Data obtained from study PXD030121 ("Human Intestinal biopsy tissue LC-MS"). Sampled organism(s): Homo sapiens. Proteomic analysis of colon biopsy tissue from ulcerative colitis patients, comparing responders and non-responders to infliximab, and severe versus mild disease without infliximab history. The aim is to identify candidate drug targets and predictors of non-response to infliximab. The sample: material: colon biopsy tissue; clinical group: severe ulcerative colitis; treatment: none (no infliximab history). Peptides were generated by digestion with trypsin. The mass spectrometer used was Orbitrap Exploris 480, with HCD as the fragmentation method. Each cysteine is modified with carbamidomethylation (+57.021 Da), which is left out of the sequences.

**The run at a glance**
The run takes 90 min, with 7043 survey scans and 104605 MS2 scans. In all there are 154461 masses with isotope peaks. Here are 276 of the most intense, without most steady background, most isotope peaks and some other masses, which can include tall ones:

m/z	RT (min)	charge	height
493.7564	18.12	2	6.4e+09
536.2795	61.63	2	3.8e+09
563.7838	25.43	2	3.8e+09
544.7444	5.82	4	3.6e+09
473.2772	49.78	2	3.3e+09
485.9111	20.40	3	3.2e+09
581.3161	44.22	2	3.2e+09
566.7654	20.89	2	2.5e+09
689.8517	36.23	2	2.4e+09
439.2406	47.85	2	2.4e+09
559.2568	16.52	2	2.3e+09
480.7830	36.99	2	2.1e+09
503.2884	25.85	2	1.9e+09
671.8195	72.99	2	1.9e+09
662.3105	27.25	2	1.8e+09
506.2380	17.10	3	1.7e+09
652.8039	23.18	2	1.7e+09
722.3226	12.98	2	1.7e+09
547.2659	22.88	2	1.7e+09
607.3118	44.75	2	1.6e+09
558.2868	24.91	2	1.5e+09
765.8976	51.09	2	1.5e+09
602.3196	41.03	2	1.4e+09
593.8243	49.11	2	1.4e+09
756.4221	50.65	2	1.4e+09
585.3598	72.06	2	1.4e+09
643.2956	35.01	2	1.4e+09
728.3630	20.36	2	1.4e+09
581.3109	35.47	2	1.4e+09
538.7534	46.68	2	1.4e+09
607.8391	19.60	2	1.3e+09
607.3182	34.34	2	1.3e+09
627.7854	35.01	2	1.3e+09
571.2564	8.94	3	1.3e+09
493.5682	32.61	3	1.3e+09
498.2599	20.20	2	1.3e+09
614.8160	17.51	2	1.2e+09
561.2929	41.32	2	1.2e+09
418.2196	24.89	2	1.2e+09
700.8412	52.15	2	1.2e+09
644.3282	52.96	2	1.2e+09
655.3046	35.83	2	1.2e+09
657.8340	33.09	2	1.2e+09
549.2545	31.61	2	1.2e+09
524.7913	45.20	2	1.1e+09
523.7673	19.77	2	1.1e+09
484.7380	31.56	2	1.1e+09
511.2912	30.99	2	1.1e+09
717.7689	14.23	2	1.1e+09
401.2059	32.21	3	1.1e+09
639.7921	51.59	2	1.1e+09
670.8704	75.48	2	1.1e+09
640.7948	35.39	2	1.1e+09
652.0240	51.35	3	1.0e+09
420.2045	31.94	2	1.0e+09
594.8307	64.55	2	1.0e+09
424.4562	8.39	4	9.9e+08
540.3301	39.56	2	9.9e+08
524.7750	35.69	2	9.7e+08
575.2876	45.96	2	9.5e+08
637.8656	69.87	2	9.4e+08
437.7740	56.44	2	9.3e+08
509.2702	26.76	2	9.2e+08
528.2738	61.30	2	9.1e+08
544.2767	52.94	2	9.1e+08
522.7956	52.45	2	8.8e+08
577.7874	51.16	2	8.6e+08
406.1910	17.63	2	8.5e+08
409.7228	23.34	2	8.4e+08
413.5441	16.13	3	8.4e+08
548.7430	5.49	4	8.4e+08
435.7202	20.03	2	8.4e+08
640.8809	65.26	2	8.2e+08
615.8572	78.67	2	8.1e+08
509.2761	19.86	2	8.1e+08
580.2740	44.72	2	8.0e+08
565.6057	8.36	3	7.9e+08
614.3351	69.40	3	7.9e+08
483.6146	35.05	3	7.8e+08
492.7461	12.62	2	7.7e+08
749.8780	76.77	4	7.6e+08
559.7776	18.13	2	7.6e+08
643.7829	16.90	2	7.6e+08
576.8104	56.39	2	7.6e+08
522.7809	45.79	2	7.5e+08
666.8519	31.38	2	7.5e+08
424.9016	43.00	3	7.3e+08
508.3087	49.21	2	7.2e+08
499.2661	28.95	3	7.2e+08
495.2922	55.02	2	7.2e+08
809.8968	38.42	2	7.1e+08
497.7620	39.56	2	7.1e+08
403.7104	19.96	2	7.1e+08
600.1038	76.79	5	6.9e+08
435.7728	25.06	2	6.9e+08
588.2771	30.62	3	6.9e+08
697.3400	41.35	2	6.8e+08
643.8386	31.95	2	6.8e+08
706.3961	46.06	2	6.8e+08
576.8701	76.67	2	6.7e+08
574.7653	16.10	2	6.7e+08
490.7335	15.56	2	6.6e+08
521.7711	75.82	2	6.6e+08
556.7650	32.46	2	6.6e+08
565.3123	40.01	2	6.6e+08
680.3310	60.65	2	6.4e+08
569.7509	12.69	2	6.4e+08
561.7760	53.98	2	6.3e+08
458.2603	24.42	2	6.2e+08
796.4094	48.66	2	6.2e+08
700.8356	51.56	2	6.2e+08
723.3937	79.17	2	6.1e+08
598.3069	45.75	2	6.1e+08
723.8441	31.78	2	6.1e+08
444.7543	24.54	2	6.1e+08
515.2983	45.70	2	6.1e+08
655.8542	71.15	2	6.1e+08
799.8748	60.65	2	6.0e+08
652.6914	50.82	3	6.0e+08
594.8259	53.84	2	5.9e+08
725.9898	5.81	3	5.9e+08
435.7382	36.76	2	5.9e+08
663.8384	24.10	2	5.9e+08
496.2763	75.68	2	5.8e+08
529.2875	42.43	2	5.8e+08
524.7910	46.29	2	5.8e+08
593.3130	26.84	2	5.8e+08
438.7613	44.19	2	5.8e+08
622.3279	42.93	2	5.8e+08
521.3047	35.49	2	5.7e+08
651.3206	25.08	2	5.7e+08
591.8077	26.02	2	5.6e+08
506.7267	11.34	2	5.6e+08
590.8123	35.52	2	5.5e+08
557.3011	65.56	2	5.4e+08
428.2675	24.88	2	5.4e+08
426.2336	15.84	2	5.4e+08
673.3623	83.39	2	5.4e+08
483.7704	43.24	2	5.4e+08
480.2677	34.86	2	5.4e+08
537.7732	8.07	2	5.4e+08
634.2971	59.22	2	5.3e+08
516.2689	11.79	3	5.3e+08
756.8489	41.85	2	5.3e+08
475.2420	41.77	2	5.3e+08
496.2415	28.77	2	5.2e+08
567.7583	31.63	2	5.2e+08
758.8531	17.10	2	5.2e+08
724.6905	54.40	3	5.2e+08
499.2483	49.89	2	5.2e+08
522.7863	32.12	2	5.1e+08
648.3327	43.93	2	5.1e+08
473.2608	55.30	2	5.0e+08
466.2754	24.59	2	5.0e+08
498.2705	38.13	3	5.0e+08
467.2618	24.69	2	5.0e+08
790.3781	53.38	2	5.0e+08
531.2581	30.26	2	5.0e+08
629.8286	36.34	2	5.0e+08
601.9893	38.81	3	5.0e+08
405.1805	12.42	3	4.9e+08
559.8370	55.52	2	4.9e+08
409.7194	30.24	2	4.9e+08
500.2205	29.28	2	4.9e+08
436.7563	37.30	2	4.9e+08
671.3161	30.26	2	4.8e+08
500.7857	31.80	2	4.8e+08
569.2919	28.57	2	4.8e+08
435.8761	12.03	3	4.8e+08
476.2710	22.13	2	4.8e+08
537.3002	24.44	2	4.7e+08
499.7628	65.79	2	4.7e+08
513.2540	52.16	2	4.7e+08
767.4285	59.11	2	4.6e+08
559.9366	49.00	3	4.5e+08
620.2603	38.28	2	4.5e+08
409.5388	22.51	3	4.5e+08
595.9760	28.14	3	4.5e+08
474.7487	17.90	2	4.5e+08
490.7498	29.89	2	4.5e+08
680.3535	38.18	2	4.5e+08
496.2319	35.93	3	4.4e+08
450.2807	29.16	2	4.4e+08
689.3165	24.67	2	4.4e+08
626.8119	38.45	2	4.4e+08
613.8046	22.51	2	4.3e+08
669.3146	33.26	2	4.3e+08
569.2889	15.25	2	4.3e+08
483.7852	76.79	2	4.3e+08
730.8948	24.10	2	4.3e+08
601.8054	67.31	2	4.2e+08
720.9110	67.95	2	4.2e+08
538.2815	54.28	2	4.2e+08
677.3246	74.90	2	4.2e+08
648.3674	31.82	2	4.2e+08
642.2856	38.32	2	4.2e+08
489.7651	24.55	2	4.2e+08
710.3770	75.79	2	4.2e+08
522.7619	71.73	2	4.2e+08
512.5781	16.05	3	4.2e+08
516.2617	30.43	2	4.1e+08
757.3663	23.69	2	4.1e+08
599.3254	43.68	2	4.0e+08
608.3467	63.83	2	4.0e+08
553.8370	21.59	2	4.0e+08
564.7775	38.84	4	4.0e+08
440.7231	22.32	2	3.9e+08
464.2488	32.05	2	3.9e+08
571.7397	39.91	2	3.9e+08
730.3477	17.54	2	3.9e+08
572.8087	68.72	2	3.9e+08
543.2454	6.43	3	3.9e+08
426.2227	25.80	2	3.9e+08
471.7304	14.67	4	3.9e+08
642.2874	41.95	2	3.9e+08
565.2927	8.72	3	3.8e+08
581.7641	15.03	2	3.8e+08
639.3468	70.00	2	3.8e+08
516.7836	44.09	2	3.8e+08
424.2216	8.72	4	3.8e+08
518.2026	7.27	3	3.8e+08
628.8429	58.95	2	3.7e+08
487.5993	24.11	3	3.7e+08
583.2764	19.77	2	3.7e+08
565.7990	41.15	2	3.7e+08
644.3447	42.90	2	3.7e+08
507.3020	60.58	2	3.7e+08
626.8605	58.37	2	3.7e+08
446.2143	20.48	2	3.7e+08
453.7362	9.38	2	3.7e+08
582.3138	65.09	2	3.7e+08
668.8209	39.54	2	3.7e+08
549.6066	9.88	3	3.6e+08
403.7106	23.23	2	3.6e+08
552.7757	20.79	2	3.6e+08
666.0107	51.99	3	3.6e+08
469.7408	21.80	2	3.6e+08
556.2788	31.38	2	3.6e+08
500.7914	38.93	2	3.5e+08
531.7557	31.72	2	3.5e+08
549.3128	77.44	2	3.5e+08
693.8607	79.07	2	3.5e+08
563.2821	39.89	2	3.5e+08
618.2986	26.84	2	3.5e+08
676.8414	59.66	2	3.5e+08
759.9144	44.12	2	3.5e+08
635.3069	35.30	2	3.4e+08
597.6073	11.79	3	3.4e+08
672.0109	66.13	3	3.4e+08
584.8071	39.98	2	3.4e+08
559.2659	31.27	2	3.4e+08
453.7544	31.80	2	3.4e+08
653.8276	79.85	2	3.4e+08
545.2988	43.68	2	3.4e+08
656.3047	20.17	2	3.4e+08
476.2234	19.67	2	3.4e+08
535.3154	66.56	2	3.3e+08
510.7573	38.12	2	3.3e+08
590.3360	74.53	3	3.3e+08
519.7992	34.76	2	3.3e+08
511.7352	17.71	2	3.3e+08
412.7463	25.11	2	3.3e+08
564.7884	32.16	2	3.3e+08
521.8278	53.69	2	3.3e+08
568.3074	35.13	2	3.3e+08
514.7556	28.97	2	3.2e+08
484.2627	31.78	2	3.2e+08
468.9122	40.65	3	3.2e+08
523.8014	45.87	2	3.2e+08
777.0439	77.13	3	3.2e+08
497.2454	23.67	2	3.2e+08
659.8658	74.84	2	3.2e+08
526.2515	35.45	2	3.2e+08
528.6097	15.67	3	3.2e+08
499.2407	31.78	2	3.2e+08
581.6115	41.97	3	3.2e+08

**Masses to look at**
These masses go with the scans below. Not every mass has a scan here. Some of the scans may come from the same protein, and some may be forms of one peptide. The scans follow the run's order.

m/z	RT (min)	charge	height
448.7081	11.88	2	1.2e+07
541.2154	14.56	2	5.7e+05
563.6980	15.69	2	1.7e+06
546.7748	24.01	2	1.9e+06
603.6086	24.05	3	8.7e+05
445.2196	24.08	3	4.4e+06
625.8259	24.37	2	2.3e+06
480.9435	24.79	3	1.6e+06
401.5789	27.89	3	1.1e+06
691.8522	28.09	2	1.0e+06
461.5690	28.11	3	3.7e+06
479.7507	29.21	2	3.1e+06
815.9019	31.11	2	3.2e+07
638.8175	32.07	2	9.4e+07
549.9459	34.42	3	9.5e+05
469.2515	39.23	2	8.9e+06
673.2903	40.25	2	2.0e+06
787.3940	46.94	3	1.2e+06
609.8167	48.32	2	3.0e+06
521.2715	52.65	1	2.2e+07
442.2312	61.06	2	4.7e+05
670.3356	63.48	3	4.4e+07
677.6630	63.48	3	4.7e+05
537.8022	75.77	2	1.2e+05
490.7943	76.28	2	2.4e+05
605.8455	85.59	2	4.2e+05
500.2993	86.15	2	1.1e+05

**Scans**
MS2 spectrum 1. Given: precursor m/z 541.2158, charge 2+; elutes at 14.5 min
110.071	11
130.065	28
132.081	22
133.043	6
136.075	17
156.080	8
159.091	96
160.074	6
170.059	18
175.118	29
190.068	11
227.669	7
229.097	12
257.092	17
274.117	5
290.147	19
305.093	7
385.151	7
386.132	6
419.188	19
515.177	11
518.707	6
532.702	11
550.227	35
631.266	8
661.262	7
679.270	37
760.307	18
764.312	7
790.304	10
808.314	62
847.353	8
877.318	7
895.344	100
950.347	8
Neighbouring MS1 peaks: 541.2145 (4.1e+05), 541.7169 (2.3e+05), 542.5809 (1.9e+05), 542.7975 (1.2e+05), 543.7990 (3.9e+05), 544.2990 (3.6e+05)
Peptide matches:
- WSEEMEDR: confident, 99%
From: Ribonuclease inhibitor (RNH1, P13489)
Assignments:
y1 175.118
y2 290.147
y3 419.188
y4 550.227
y5 679.270
y6 808.314
y7 895.344
b2 274.117
y5-18 661.262
y6-18 790.304
b3-18 385.151
prec-17(2+) 532.702
W immonium 159.091

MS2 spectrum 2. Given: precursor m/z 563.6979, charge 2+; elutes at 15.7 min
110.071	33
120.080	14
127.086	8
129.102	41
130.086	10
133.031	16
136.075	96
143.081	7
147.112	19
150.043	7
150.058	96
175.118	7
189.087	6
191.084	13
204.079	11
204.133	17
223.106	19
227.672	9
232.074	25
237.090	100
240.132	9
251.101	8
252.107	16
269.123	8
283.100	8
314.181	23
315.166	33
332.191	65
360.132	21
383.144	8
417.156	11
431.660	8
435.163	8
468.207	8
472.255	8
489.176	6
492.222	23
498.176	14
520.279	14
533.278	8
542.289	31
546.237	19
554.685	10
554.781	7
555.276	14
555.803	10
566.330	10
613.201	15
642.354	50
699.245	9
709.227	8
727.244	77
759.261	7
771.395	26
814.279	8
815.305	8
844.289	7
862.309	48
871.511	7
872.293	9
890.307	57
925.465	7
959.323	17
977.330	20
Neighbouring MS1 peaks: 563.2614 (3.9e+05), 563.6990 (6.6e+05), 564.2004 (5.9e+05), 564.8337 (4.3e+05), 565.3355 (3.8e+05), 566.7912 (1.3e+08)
Peptide matches:
- GGHMDDGGYSM: confident, 99%
From: RNA-binding motif protein, X chromosome (RBMX, P38159) (or a close relative)
Assignments:
y1 150.058
y2 237.090
b3 252.107
b4 383.144
b5 498.176
b6 613.201
b8 727.244
b9 890.307
b10 977.330
b10(2+) 489.176
b8-18 709.227
b9-18 872.293
b10-18 959.323
a8 699.245
a9 862.309
YS-28 internal 223.106
YS internal 251.101
H immonium 110.071
Y immonium 136.075

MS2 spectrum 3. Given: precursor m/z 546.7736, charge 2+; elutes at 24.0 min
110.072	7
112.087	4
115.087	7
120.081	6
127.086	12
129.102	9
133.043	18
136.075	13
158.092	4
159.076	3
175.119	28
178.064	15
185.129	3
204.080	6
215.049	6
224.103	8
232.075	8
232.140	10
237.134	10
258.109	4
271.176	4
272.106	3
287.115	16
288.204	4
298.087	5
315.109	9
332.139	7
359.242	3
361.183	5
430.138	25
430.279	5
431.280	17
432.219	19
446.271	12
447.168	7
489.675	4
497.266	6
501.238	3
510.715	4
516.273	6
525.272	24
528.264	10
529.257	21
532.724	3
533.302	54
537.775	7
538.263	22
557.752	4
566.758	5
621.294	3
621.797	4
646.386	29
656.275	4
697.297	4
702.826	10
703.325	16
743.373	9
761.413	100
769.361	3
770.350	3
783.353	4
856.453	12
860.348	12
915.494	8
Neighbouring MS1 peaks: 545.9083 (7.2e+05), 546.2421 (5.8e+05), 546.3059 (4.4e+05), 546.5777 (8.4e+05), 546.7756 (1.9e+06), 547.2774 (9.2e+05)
Peptide matches:
- CK(+43.01)DISSALR: leaning, 80%
- (+43.01)-CKDISSALR: doubtful, 10%
The fragments leave the site open.
From: Ribonuclease inhibitor (RNH1, P13489)
Assignments for the leading candidate:
y1 175.119
y2 288.204
y3 359.242
y4 446.271
y5 533.302
y6 646.386
y7 761.413
b2 332.139
b3 447.168
y1-17 158.092
y2-17 271.176
y5-17 516.273
y8-17 915.494
b2-17 315.109
b3-17 430.138
a1 133.043
prec-18(2+) 537.775
prec-17(2+) 538.263
SA internal 159.076
AL internal 185.129
R-17 immonium 112.087

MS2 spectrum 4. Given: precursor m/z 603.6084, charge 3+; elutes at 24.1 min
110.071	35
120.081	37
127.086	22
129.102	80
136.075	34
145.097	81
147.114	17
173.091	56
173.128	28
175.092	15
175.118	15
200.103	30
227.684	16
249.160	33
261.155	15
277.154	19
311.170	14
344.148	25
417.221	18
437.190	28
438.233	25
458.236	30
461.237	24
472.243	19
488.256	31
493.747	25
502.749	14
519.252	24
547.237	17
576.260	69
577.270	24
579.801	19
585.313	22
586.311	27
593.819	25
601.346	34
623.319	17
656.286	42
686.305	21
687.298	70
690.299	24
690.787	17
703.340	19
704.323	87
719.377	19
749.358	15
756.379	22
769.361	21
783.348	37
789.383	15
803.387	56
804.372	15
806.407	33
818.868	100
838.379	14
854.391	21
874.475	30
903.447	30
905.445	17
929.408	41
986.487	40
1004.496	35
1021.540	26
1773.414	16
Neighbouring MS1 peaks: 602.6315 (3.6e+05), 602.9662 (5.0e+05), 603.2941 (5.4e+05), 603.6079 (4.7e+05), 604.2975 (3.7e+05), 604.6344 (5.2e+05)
Peptide matches:
- TAACCSHFSSVLAQNR: confident, 99%
From: Ribonuclease inhibitor (RNH1, P13489)
Assignments:
y1 175.118
y3 417.221
y4 488.256
y5 601.346
y8 874.475
y9 1021.540
y10(2+) 579.801
y11(2+) 623.319
y12(2+) 703.340
y13(2+) 783.348
y14(2+) 818.868
y15(2+) 854.391
b2 173.091
a2 145.097
H immonium 110.071
F immonium 120.081

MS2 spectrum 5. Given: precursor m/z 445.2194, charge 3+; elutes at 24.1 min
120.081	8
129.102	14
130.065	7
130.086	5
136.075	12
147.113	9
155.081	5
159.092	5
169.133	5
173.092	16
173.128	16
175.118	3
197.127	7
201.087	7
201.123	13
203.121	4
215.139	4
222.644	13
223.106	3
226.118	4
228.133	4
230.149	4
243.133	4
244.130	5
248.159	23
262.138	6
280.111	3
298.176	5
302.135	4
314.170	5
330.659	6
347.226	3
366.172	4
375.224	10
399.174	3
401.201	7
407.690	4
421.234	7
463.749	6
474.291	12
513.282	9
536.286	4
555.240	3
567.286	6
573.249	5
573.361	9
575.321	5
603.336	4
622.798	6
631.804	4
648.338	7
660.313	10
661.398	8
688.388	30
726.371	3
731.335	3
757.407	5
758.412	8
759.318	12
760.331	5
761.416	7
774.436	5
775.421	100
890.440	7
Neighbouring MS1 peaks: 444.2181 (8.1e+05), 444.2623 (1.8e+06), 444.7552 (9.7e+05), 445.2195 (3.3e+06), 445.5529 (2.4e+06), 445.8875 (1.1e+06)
Peptide matches:
- AEDKEWMPVTK: confident, 99%
From: Small ribosomal subunit protein uS5 (RPS2, P15880)
Assignments:
y1 147.113
y2 248.159
y3 347.226
y4(2+) 222.644
y5 575.321
y7 890.440
y9(2+) 567.286
y10(2+) 631.804
b2 201.087
b5 573.249
b6 759.318
y1-18 129.102
y1-17 130.086
y2-18 230.149
y10-18(2+) 622.798
b5-18 555.240
a2 173.092
a6 731.335
PVT internal 298.176
W immonium 159.092

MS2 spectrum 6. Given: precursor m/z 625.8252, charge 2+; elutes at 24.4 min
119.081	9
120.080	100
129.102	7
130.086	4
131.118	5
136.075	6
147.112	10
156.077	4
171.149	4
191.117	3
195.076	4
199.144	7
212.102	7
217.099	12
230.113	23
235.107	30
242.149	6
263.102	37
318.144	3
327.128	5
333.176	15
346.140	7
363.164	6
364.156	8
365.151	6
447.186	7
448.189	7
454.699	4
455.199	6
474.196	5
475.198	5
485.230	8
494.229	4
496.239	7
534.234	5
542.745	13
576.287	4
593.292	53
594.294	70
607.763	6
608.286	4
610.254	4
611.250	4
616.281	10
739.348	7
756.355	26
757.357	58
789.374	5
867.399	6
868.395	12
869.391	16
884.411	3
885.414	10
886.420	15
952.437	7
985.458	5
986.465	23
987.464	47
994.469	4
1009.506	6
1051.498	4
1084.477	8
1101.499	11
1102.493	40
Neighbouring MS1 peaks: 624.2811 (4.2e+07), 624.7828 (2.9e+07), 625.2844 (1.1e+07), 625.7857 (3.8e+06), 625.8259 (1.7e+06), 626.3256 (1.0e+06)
Peptide matches: no peptide assigned

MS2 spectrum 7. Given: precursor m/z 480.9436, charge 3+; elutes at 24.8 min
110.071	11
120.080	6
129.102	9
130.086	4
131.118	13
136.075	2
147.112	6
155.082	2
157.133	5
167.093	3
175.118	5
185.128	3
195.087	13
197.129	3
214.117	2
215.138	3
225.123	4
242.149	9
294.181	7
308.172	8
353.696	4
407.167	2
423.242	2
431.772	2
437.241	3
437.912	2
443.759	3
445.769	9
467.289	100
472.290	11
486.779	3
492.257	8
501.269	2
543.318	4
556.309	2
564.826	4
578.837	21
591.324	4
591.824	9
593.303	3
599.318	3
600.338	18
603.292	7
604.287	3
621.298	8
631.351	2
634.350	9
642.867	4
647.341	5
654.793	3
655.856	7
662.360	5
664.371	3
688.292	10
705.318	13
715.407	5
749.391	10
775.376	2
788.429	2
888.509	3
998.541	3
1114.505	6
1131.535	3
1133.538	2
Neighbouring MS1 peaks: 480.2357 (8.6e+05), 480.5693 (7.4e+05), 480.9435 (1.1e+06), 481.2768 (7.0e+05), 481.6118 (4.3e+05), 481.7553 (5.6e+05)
Peptide matches:
- LQALEK(+43.01)DKPSLR: leaning, 80%
From: Ribonuclease inhibitor (RNH1, P13489), if the peptide is right
Assignments:
y1 175.118
y4 472.290
y6 715.407
y7(2+) 443.759
y9(2+) 564.826
y10(2+) 600.338
y11(2+) 664.371
b2 242.149
y8-17 998.541
y9-17(2+) 556.309
y10-18(2+) 591.324
y10-17(2+) 591.824
y11-17(2+) 655.856
b2-17 225.123

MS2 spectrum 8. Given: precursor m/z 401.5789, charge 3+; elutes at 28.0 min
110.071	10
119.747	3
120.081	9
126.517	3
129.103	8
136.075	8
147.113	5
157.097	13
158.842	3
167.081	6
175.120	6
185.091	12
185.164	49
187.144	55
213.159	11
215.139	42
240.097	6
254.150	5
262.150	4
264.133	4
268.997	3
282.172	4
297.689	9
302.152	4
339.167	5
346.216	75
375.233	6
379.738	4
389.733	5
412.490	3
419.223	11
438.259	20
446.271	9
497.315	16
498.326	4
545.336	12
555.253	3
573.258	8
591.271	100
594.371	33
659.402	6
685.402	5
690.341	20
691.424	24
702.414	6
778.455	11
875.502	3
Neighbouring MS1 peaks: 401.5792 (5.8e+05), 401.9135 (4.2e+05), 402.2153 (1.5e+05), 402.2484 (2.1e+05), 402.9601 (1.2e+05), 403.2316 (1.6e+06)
Peptide matches:
- TLIPSPPPRPK: confident, 99%
From: ADP-ribosylation factor-binding protein GGA3 (GGA3, Q9NZ52)
Assignments:
y1 147.113
y4 497.315
y5 594.371
y5(2+) 297.689
y6 691.424
y6(2+) 346.216
y7 778.455
y7(2+) 389.733
y8 875.502
y8(2+) 438.259
b2 215.139
y1-18 129.103
a2 187.144
PS-28 internal 157.097
PS-18 internal 167.081
PS internal 185.091

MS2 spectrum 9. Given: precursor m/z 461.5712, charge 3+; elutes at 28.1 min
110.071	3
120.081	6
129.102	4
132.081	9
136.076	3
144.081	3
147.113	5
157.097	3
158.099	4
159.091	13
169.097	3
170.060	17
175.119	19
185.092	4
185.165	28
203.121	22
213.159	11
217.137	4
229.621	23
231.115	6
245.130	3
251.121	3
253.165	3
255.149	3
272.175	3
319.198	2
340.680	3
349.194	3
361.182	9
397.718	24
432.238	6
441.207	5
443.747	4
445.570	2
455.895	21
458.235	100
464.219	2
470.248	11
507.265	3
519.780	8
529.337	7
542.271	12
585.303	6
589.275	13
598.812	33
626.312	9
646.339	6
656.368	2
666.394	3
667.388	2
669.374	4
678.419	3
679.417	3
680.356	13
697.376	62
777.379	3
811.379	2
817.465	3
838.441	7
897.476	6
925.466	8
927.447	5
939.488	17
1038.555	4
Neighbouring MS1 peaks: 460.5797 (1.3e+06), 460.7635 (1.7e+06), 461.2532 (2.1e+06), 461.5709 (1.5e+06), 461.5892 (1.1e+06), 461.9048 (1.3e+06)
Peptide matches:
- WLRPSGPMPADR: confident, 99%
From: Neural cell adhesion molecule L1 (L1CAM, P32004)
Assignments:
y1 175.119
y3 361.182
y4 458.235
y4(2+) 229.621
y5 589.275
y9(2+) 464.219
y10(2+) 542.271
y11(2+) 598.812
b6 697.376
b6(2+) 349.194
b7(2+) 397.718
b8 925.466
y4-17 441.207
b6-17 680.356
b6-17(2+) 340.680
a2 272.175
a8 897.476
prec-17(3+) 455.895
PS-28 internal 157.097
PA internal 169.097
PS internal 185.092
W immonium 159.091
Probable second peptide in the scan: VIMVTGDHPITAK (3+), giving y1 147.113, b2 213.159, y3 319.198, y5 529.337, y6 666.394, y8 838.441, y9 939.488, y10 1038.555

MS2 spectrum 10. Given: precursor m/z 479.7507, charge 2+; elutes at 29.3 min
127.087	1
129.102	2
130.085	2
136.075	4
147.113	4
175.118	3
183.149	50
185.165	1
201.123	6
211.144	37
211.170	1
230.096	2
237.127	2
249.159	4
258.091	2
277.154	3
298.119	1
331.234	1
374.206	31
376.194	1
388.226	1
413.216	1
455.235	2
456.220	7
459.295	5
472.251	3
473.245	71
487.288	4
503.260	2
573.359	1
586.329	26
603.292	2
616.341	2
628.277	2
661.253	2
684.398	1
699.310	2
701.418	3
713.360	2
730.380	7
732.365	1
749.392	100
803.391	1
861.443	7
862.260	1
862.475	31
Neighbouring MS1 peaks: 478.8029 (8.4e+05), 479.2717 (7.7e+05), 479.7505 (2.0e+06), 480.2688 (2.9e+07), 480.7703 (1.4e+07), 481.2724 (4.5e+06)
Peptide matches:
- PCQLEALK: fairly confident, 90%
From: Ribonuclease inhibitor (RNH1, P13489)
Assignments:
y1 147.113
y3 331.234
y5 573.359
y6 701.418
y7 861.443
b2 258.091
b5 628.277
b6 699.310
y1-18 129.102
y1-17 130.085
y6-17 684.398
a2 230.096

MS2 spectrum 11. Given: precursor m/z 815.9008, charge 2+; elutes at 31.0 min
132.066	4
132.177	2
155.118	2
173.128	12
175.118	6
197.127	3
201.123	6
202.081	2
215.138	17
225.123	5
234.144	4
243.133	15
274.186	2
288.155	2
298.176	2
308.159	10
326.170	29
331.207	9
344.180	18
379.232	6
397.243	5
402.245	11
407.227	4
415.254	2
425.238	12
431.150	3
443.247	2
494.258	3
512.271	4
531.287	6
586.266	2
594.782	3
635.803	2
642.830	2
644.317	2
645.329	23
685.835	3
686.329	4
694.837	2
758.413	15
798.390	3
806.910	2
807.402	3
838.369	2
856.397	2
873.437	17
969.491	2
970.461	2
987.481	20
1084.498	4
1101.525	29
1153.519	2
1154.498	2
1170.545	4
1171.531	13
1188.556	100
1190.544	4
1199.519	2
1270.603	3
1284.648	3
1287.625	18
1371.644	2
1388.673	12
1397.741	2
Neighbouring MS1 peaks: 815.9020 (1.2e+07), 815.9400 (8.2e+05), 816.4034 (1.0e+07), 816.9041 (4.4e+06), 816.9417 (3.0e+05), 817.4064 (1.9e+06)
Peptide matches:
- ELTVSNNDINEAGVR: confident, 99%
From: Ribonuclease inhibitor (RNH1, P13489)
Assignments:
y1 175.118
y2 274.186
y3 331.207
y4 402.245
y5 531.287
y6 645.329
y7 758.413
y8 873.437
y9 987.481
y10 1101.525
y11 1188.556
y11(2+) 594.782
y12 1287.625
y13 1388.673
y13(2+) 694.837
b2 243.133
b3 344.180
b4 443.247
b6 644.317
y9-17 970.461
y10-17 1084.498
y11-18 1170.545
y11-17 1171.531
y11-17(2+) 586.266
y12-17 1270.603
y12-17(2+) 635.803
y13-17 1371.644
y13-18(2+) 685.835
y13-17(2+) 686.329
b2-18 225.123
b3-18 326.170
b4-18 425.238
b5-18 512.271
a2 215.138
a4 415.254
TV-28 internal 173.128
TV internal 201.123
SN internal 202.081
TVS internal 288.155
SNND internal 431.150

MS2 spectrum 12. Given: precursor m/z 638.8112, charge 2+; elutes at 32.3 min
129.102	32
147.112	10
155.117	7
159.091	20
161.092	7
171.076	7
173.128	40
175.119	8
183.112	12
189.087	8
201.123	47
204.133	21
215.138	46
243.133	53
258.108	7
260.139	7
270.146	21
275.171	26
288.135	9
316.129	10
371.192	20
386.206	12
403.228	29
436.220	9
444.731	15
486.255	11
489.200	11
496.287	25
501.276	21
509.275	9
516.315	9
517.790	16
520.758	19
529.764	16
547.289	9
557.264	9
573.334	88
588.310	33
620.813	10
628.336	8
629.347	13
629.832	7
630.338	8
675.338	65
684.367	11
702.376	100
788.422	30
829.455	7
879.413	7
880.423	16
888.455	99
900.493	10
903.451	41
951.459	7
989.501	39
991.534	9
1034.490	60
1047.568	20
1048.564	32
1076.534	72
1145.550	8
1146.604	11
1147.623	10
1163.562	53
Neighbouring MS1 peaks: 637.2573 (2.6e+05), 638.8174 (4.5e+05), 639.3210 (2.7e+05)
Peptide matches:
- LEMDLSSPQTR: confident, 99%
From: Caspase-8 (CASP8, Q14790)
Assignments:
y1 175.119
y4 501.276
y5 588.310
y6 675.338
y7 788.422
y8 903.451
y9 1034.490
b2 243.133
b4 489.200
y7-17(2+) 386.206
a2 215.138

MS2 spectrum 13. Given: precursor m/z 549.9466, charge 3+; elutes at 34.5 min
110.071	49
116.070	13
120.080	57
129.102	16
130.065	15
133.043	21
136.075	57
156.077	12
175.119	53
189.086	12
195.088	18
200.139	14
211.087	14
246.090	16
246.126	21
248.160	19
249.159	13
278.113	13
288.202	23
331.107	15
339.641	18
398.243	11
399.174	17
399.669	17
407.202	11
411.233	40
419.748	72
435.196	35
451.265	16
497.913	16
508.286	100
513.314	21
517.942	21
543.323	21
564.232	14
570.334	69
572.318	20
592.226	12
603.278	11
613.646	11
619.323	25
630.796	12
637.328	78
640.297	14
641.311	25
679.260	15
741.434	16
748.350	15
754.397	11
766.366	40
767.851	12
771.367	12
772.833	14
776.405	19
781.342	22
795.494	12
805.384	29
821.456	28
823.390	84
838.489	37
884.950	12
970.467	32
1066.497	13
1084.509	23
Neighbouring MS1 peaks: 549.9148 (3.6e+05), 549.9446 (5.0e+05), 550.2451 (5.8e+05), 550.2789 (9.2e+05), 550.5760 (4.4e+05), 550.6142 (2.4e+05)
Peptide matches:
- STCIYGGAPK(+43.01)GPQIR: fairly confident, 90%
From: Probable ATP-dependent RNA helicase DDX17 (DDX17, Q92841) (or a close relative)
Assignments:
y1 175.119
y2 288.202
y4 513.314
y5 570.334
y6 741.434
y7 838.489
y7(2+) 419.748
b2 189.086
y7-17 821.456
y7-17(2+) 411.233
b3-18 331.107
YGG internal 278.113
C(cam) immonium 133.043
Y immonium 136.075

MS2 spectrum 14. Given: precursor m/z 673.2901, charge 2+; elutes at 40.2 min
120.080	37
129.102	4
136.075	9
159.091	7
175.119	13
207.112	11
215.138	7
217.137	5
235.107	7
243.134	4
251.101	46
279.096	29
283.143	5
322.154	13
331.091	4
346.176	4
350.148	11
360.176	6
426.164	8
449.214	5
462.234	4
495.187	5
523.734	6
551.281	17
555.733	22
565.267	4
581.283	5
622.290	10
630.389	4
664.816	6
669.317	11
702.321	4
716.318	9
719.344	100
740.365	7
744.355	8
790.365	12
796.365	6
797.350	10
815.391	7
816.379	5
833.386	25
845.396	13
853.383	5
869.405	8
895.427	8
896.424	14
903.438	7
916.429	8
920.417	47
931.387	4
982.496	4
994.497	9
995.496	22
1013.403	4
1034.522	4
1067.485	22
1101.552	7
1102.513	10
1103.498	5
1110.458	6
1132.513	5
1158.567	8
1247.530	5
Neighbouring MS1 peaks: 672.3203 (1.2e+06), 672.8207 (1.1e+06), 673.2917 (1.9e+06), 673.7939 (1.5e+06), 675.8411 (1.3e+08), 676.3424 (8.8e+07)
Peptide matches:
- DYFSNPGNFER: confident, 99%
From: RAB11-binding protein RELCH (RELCH, Q9P260)
Assignments:
y1 175.119
y4 565.267
y5 622.290
y6 719.344
y6(2+) 360.176
y7 833.386
y8 920.417
y9 1067.485
b2 279.096
b3 426.164
y6-17 702.321
b4-18 495.187
a2 251.101
FS-28 internal 207.112
FS internal 235.107
F immonium 120.080
Y immonium 136.075

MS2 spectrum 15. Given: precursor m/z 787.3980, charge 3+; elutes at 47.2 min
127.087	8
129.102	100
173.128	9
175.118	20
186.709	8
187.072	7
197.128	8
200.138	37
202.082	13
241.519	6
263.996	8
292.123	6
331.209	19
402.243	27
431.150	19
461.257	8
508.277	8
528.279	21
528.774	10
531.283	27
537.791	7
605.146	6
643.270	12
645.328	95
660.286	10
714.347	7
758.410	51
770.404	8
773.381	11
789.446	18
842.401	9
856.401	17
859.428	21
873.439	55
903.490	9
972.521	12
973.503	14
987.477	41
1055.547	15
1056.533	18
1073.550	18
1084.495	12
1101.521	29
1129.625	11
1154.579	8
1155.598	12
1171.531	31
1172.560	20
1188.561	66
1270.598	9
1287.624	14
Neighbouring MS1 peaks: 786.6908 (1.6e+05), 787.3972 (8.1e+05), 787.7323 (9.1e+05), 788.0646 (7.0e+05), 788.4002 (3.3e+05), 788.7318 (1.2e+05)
Against scan 11, this peptide measures about 729.39 Da heavier. The peaks in common include that scan's y5, y6, y7, y8, y9, y10, y11 and y12. Shifted by that mass: that scan's b2 to 972.521 (b8 here), b3 to 1073.550 (b9 here).
Peptide matches:
- AKPDFK(+43.01)ELTVSNNDINEAGVR: fairly confident, 85%
From: Ribonuclease inhibitor (RNH1, P13489)
Assignments:
y1 175.118
y3 331.209
y4 402.243
y5 531.283
y6 645.328
y7 758.410
y8 873.439
y9 987.477
y10 1101.521
y11 1188.561
y12 1287.624
b2 200.138
b7 859.428
b8 972.521
b9 1073.550
y8-17 856.401
y10-17 1084.495
y11-17 1171.531
y12-17 1270.598
b7-17 842.401
b9-18 1055.547
b9-17 1056.533
b9-18(2+) 528.279
b9-17(2+) 528.774
b10-17 1155.598
SN internal 202.082
SNND internal 431.150
PDFK(+43.01)EL internal 773.381

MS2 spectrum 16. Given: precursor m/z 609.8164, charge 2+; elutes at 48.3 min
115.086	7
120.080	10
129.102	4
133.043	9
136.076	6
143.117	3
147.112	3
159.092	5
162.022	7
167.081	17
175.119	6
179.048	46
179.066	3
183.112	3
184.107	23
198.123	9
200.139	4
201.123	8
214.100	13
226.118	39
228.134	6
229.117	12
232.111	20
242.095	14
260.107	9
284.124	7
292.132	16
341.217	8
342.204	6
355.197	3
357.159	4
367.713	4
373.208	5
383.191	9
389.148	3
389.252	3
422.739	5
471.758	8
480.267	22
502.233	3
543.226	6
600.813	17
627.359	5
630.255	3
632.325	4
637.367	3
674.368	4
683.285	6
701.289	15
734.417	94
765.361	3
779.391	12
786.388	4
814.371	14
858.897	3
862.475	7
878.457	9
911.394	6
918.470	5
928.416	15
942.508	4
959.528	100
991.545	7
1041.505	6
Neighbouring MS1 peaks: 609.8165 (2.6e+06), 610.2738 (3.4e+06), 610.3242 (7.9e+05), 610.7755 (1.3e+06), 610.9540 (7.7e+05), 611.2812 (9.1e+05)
Peptide matches:
- QMPQPTFTLR: confident, 99%
From: Caspase-8 (CASP8, Q14790)
Assignments:
y1 175.119
y3 389.252
y5 637.367
y6 734.417
y6(2+) 367.713
y7 862.475
y8 959.528
y8(2+) 480.267
b2 260.107
b3 357.159
y7-18(2+) 422.739
y8-17 942.508
y8-17(2+) 471.758
b2-18 242.095
a2 232.111
prec-18(2+) 600.813
PQ-28 internal 198.123
PQ internal 226.118
F immonium 120.080
Probable second peptide in the scan: VELVFSATPEK (2+), giving y1 147.112, b2 229.117, b3 342.204, y3 373.208, y6 632.325, y7 779.391, y8 878.457, y9 991.545

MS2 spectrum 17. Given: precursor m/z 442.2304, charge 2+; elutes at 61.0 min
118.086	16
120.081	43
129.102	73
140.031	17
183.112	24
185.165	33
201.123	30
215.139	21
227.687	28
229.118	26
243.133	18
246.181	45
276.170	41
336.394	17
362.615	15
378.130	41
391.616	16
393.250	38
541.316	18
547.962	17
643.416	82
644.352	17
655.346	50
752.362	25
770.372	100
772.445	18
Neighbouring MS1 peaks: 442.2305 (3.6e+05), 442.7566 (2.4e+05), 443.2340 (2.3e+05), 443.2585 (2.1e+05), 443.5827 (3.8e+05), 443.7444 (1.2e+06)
Peptide matches:
- LDDFFKV: confident, 99%
From: Flap endonuclease 1 (FEN1, P39748)
Assignments:
y1 118.086
y2 246.181
y3 393.250
y5 655.346
y6 770.372
b2 229.118
y6-18 752.362
a2 201.123
FK internal 276.170
DDF internal 378.130
F immonium 120.081

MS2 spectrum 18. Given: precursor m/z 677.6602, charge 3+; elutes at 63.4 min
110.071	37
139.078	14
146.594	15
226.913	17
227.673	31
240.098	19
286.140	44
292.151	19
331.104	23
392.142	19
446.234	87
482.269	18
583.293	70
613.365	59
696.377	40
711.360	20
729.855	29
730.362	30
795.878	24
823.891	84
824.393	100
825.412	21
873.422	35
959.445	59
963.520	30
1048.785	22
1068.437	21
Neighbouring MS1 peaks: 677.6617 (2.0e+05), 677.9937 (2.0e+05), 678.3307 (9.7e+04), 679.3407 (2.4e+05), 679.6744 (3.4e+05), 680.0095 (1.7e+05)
Peptide matches:
- LGDVGMAELCPGLLHPSSR with a sodium ion in place of a proton (+21.982 Da); the site is not settled: tentative, 40%
From: Ribonuclease inhibitor (RNH1, P13489), if the peptide is right
Assignments:
y4 446.234
y5 583.293
y5(2+) 292.151
y6 696.377
y9 963.520
y9(2+) 482.269
y13(2+) 729.855
y15(2+) 823.891
y16(2+) 873.422
y18(2+) 959.445
b3 286.140
b10 1068.437
H immonium 110.071
y13(2+)+i 730.362
y15(2+)+i 824.393

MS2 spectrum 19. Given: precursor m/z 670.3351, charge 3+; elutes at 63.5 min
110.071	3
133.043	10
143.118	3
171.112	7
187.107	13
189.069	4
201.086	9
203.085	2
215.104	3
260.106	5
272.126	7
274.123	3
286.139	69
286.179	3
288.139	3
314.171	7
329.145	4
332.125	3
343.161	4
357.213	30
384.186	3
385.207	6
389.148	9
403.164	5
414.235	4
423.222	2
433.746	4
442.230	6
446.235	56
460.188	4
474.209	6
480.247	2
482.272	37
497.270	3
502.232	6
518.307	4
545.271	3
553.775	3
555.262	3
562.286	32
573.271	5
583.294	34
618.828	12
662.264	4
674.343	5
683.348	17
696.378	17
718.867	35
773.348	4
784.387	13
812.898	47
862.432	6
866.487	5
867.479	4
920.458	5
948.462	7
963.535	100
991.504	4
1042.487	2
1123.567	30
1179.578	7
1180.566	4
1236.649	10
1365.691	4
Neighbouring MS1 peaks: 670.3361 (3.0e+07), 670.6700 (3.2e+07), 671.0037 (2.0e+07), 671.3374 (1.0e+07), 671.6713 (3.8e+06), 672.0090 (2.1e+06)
Peptide matches:
- LGDVGMAELCPGLLHPSSR: confident, 99%
From: Ribonuclease inhibitor (RNH1, P13489)
Assignments:
y4 446.235
y5 583.294
y6 696.378
y8 866.487
y8(2+) 433.746
y9 963.535
y9(2+) 482.272
y10 1123.567
y10(2+) 562.286
y11 1236.649
y11(2+) 618.828
y12 1365.691
y12(2+) 683.348
y13(2+) 718.867
y14(2+) 784.387
y15(2+) 812.898
y16(2+) 862.432
y18(2+) 948.462
b2 171.112
b3 286.139
b4 385.207
b5 442.230
b6 573.271
b8 773.348
y10-17(2+) 553.775
y12-18(2+) 674.343
b6-18 555.262
a2 143.118
a4 357.213
a5 414.235
a6 545.271
DV-28 internal 187.107
GM internal 189.069
AE internal 201.086
MA internal 203.085
DV internal 215.104
GMA internal 260.106
GDV internal 272.126
LC internal 274.123
VGM internal 288.139
AEL internal 314.171
GDVG internal 329.145
MAE internal 332.125
GMAE internal 389.148
ELC internal 403.164
PGLLH internal 518.307
H immonium 110.071
C(cam) immonium 133.043

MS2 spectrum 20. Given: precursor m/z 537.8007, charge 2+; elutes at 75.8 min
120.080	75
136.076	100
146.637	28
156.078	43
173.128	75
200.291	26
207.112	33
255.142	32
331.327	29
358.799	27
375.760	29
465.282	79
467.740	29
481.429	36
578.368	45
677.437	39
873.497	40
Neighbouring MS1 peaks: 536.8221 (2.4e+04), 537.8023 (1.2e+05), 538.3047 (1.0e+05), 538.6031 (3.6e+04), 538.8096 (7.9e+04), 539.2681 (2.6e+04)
Peptide matches:
- FSYVLPLVH: confident, 99%
From: Plexin-D1 (PLXND1, Q9Y4D7)
Assignments:
y1 156.078
y2 255.142
y4 465.282
y5 578.368
y6 677.437
a2 207.112
F immonium 120.080
Y immonium 136.076

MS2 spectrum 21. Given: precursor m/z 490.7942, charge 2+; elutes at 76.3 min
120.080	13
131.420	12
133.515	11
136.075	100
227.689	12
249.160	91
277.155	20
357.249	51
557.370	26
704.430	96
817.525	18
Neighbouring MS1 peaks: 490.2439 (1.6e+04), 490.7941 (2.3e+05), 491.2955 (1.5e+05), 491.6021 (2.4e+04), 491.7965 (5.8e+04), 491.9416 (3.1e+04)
Peptide matches:
- YLFSLPIK: confident, 99%
From: Small ribosomal subunit protein uS5 (RPS2, P15880)
Assignments:
y3 357.249
y5 557.370
y6 704.430
y7 817.525
b2 277.155
a2 249.160
F immonium 120.080
Y immonium 136.075

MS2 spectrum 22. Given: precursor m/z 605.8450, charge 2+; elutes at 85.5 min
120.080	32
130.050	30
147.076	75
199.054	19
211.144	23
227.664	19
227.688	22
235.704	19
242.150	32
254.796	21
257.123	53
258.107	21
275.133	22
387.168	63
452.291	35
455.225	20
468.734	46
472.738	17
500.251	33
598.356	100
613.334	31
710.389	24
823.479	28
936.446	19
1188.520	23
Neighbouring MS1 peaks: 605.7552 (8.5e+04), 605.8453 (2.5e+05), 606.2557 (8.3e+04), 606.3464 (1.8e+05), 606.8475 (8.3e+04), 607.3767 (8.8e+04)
Peptide matches:
- WAELLPLLQQ: confident, 99%
From: Ribonuclease inhibitor (RNH1, P13489)
Assignments:
y1 147.076
y2 275.133
y5 598.356
b3 387.168
b4 500.251
b5 613.334
b6 710.389
b7 823.479
y1-17 130.050
y2-18 257.123
y2-17 258.107
LP internal 211.144
LQ internal 242.150
PLLQ internal 452.291

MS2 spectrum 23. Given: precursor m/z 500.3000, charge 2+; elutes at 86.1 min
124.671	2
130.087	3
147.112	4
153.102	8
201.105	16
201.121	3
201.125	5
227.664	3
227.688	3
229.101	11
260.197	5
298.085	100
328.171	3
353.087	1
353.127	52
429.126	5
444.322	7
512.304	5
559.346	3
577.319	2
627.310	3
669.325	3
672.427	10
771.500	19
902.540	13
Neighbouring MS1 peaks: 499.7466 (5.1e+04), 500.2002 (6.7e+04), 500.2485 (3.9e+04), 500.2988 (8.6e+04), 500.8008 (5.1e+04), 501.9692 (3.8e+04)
Peptide matches:
- PMVLDALIK: confident, 99%
From: Succinate dehydrogenase [ubiquinone] iron-sulfur subunit, mitochondrial (SDHB, P21912)
Assignments:
y1 147.112
y2 260.197
y4 444.322
y5 559.346
y6 672.427
y7 771.500
y8 902.540
b2 229.101
b3 328.171
b6 627.310
y1-17 130.087
a2 201.105

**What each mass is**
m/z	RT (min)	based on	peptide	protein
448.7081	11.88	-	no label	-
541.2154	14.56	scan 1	WSEEMEDR	RNH1
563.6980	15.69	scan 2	GGHMDDGGYSM	RBMX (or a close relative)
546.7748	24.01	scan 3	CK(+43.01)DISSALR (site uncertain)	RNH1
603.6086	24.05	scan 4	TAACCSHFSSVLAQNR	RNH1
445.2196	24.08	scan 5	AEDKEWMPVTK	RPS2
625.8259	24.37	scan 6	no label	-
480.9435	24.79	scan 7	LQALEK(+43.01)DKPSLR (uncertain)	RNH1, if the peptide is right
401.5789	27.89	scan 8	TLIPSPPPRPK	GGA3
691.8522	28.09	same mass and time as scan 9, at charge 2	WLRPSGPMPADR	L1CAM
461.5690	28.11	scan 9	WLRPSGPMPADR	L1CAM
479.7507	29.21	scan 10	PCQLEALK	RNH1
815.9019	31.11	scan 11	ELTVSNNDINEAGVR	RNH1
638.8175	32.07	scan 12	LEMDLSSPQTR	CASP8
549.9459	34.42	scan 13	STCIYGGAPK(+43.01)GPQIR	DDX17 (or a close relative)
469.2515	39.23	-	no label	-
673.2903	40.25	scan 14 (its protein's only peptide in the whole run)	DYFSNPGNFER	RELCH (rests on one peptide)
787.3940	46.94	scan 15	AKPDFK(+43.01)ELTVSNNDINEAGVR	RNH1
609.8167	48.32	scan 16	QMPQPTFTLR	CASP8
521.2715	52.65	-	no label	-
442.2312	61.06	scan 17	LDDFFKV	FEN1
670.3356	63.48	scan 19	LGDVGMAELCPGLLHPSSR	RNH1
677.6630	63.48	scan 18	LGDVGMAELCPGLLHPSSR, carrying a sodium ion in place of a proton (+21.982 Da) at an undetermined site (only a guess)	RNH1, if the peptide is right
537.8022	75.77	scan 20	FSYVLPLVH	PLXND1
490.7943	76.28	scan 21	YLFSLPIK	RPS2
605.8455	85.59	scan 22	WAELLPLLQQ	RNH1
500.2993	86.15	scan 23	PMVLDALIK	SDHB

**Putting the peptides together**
- Scans 1, 3, 4, 10, 11, 15, 19 and 22: 8 peptides of Ribonuclease inhibitor (RNH1, P13489). These scans cover residues 20-29, 45-53, 168-188, 198-205, 239-257, 326-341 and 439-446 of its 461 residues. Scans 7 and 18 may belong here too.
- Scans 5 and 21: 2 peptides of Small ribosomal subunit protein uS5 (RPS2, P15880). These scans cover residues 55-65 and 82-89 of its 293 residues.
- Scans 12 and 16: 2 peptides of Caspase-8 (CASP8, Q14790). These scans cover residues 381-391 and 462-471 of its 479 residues.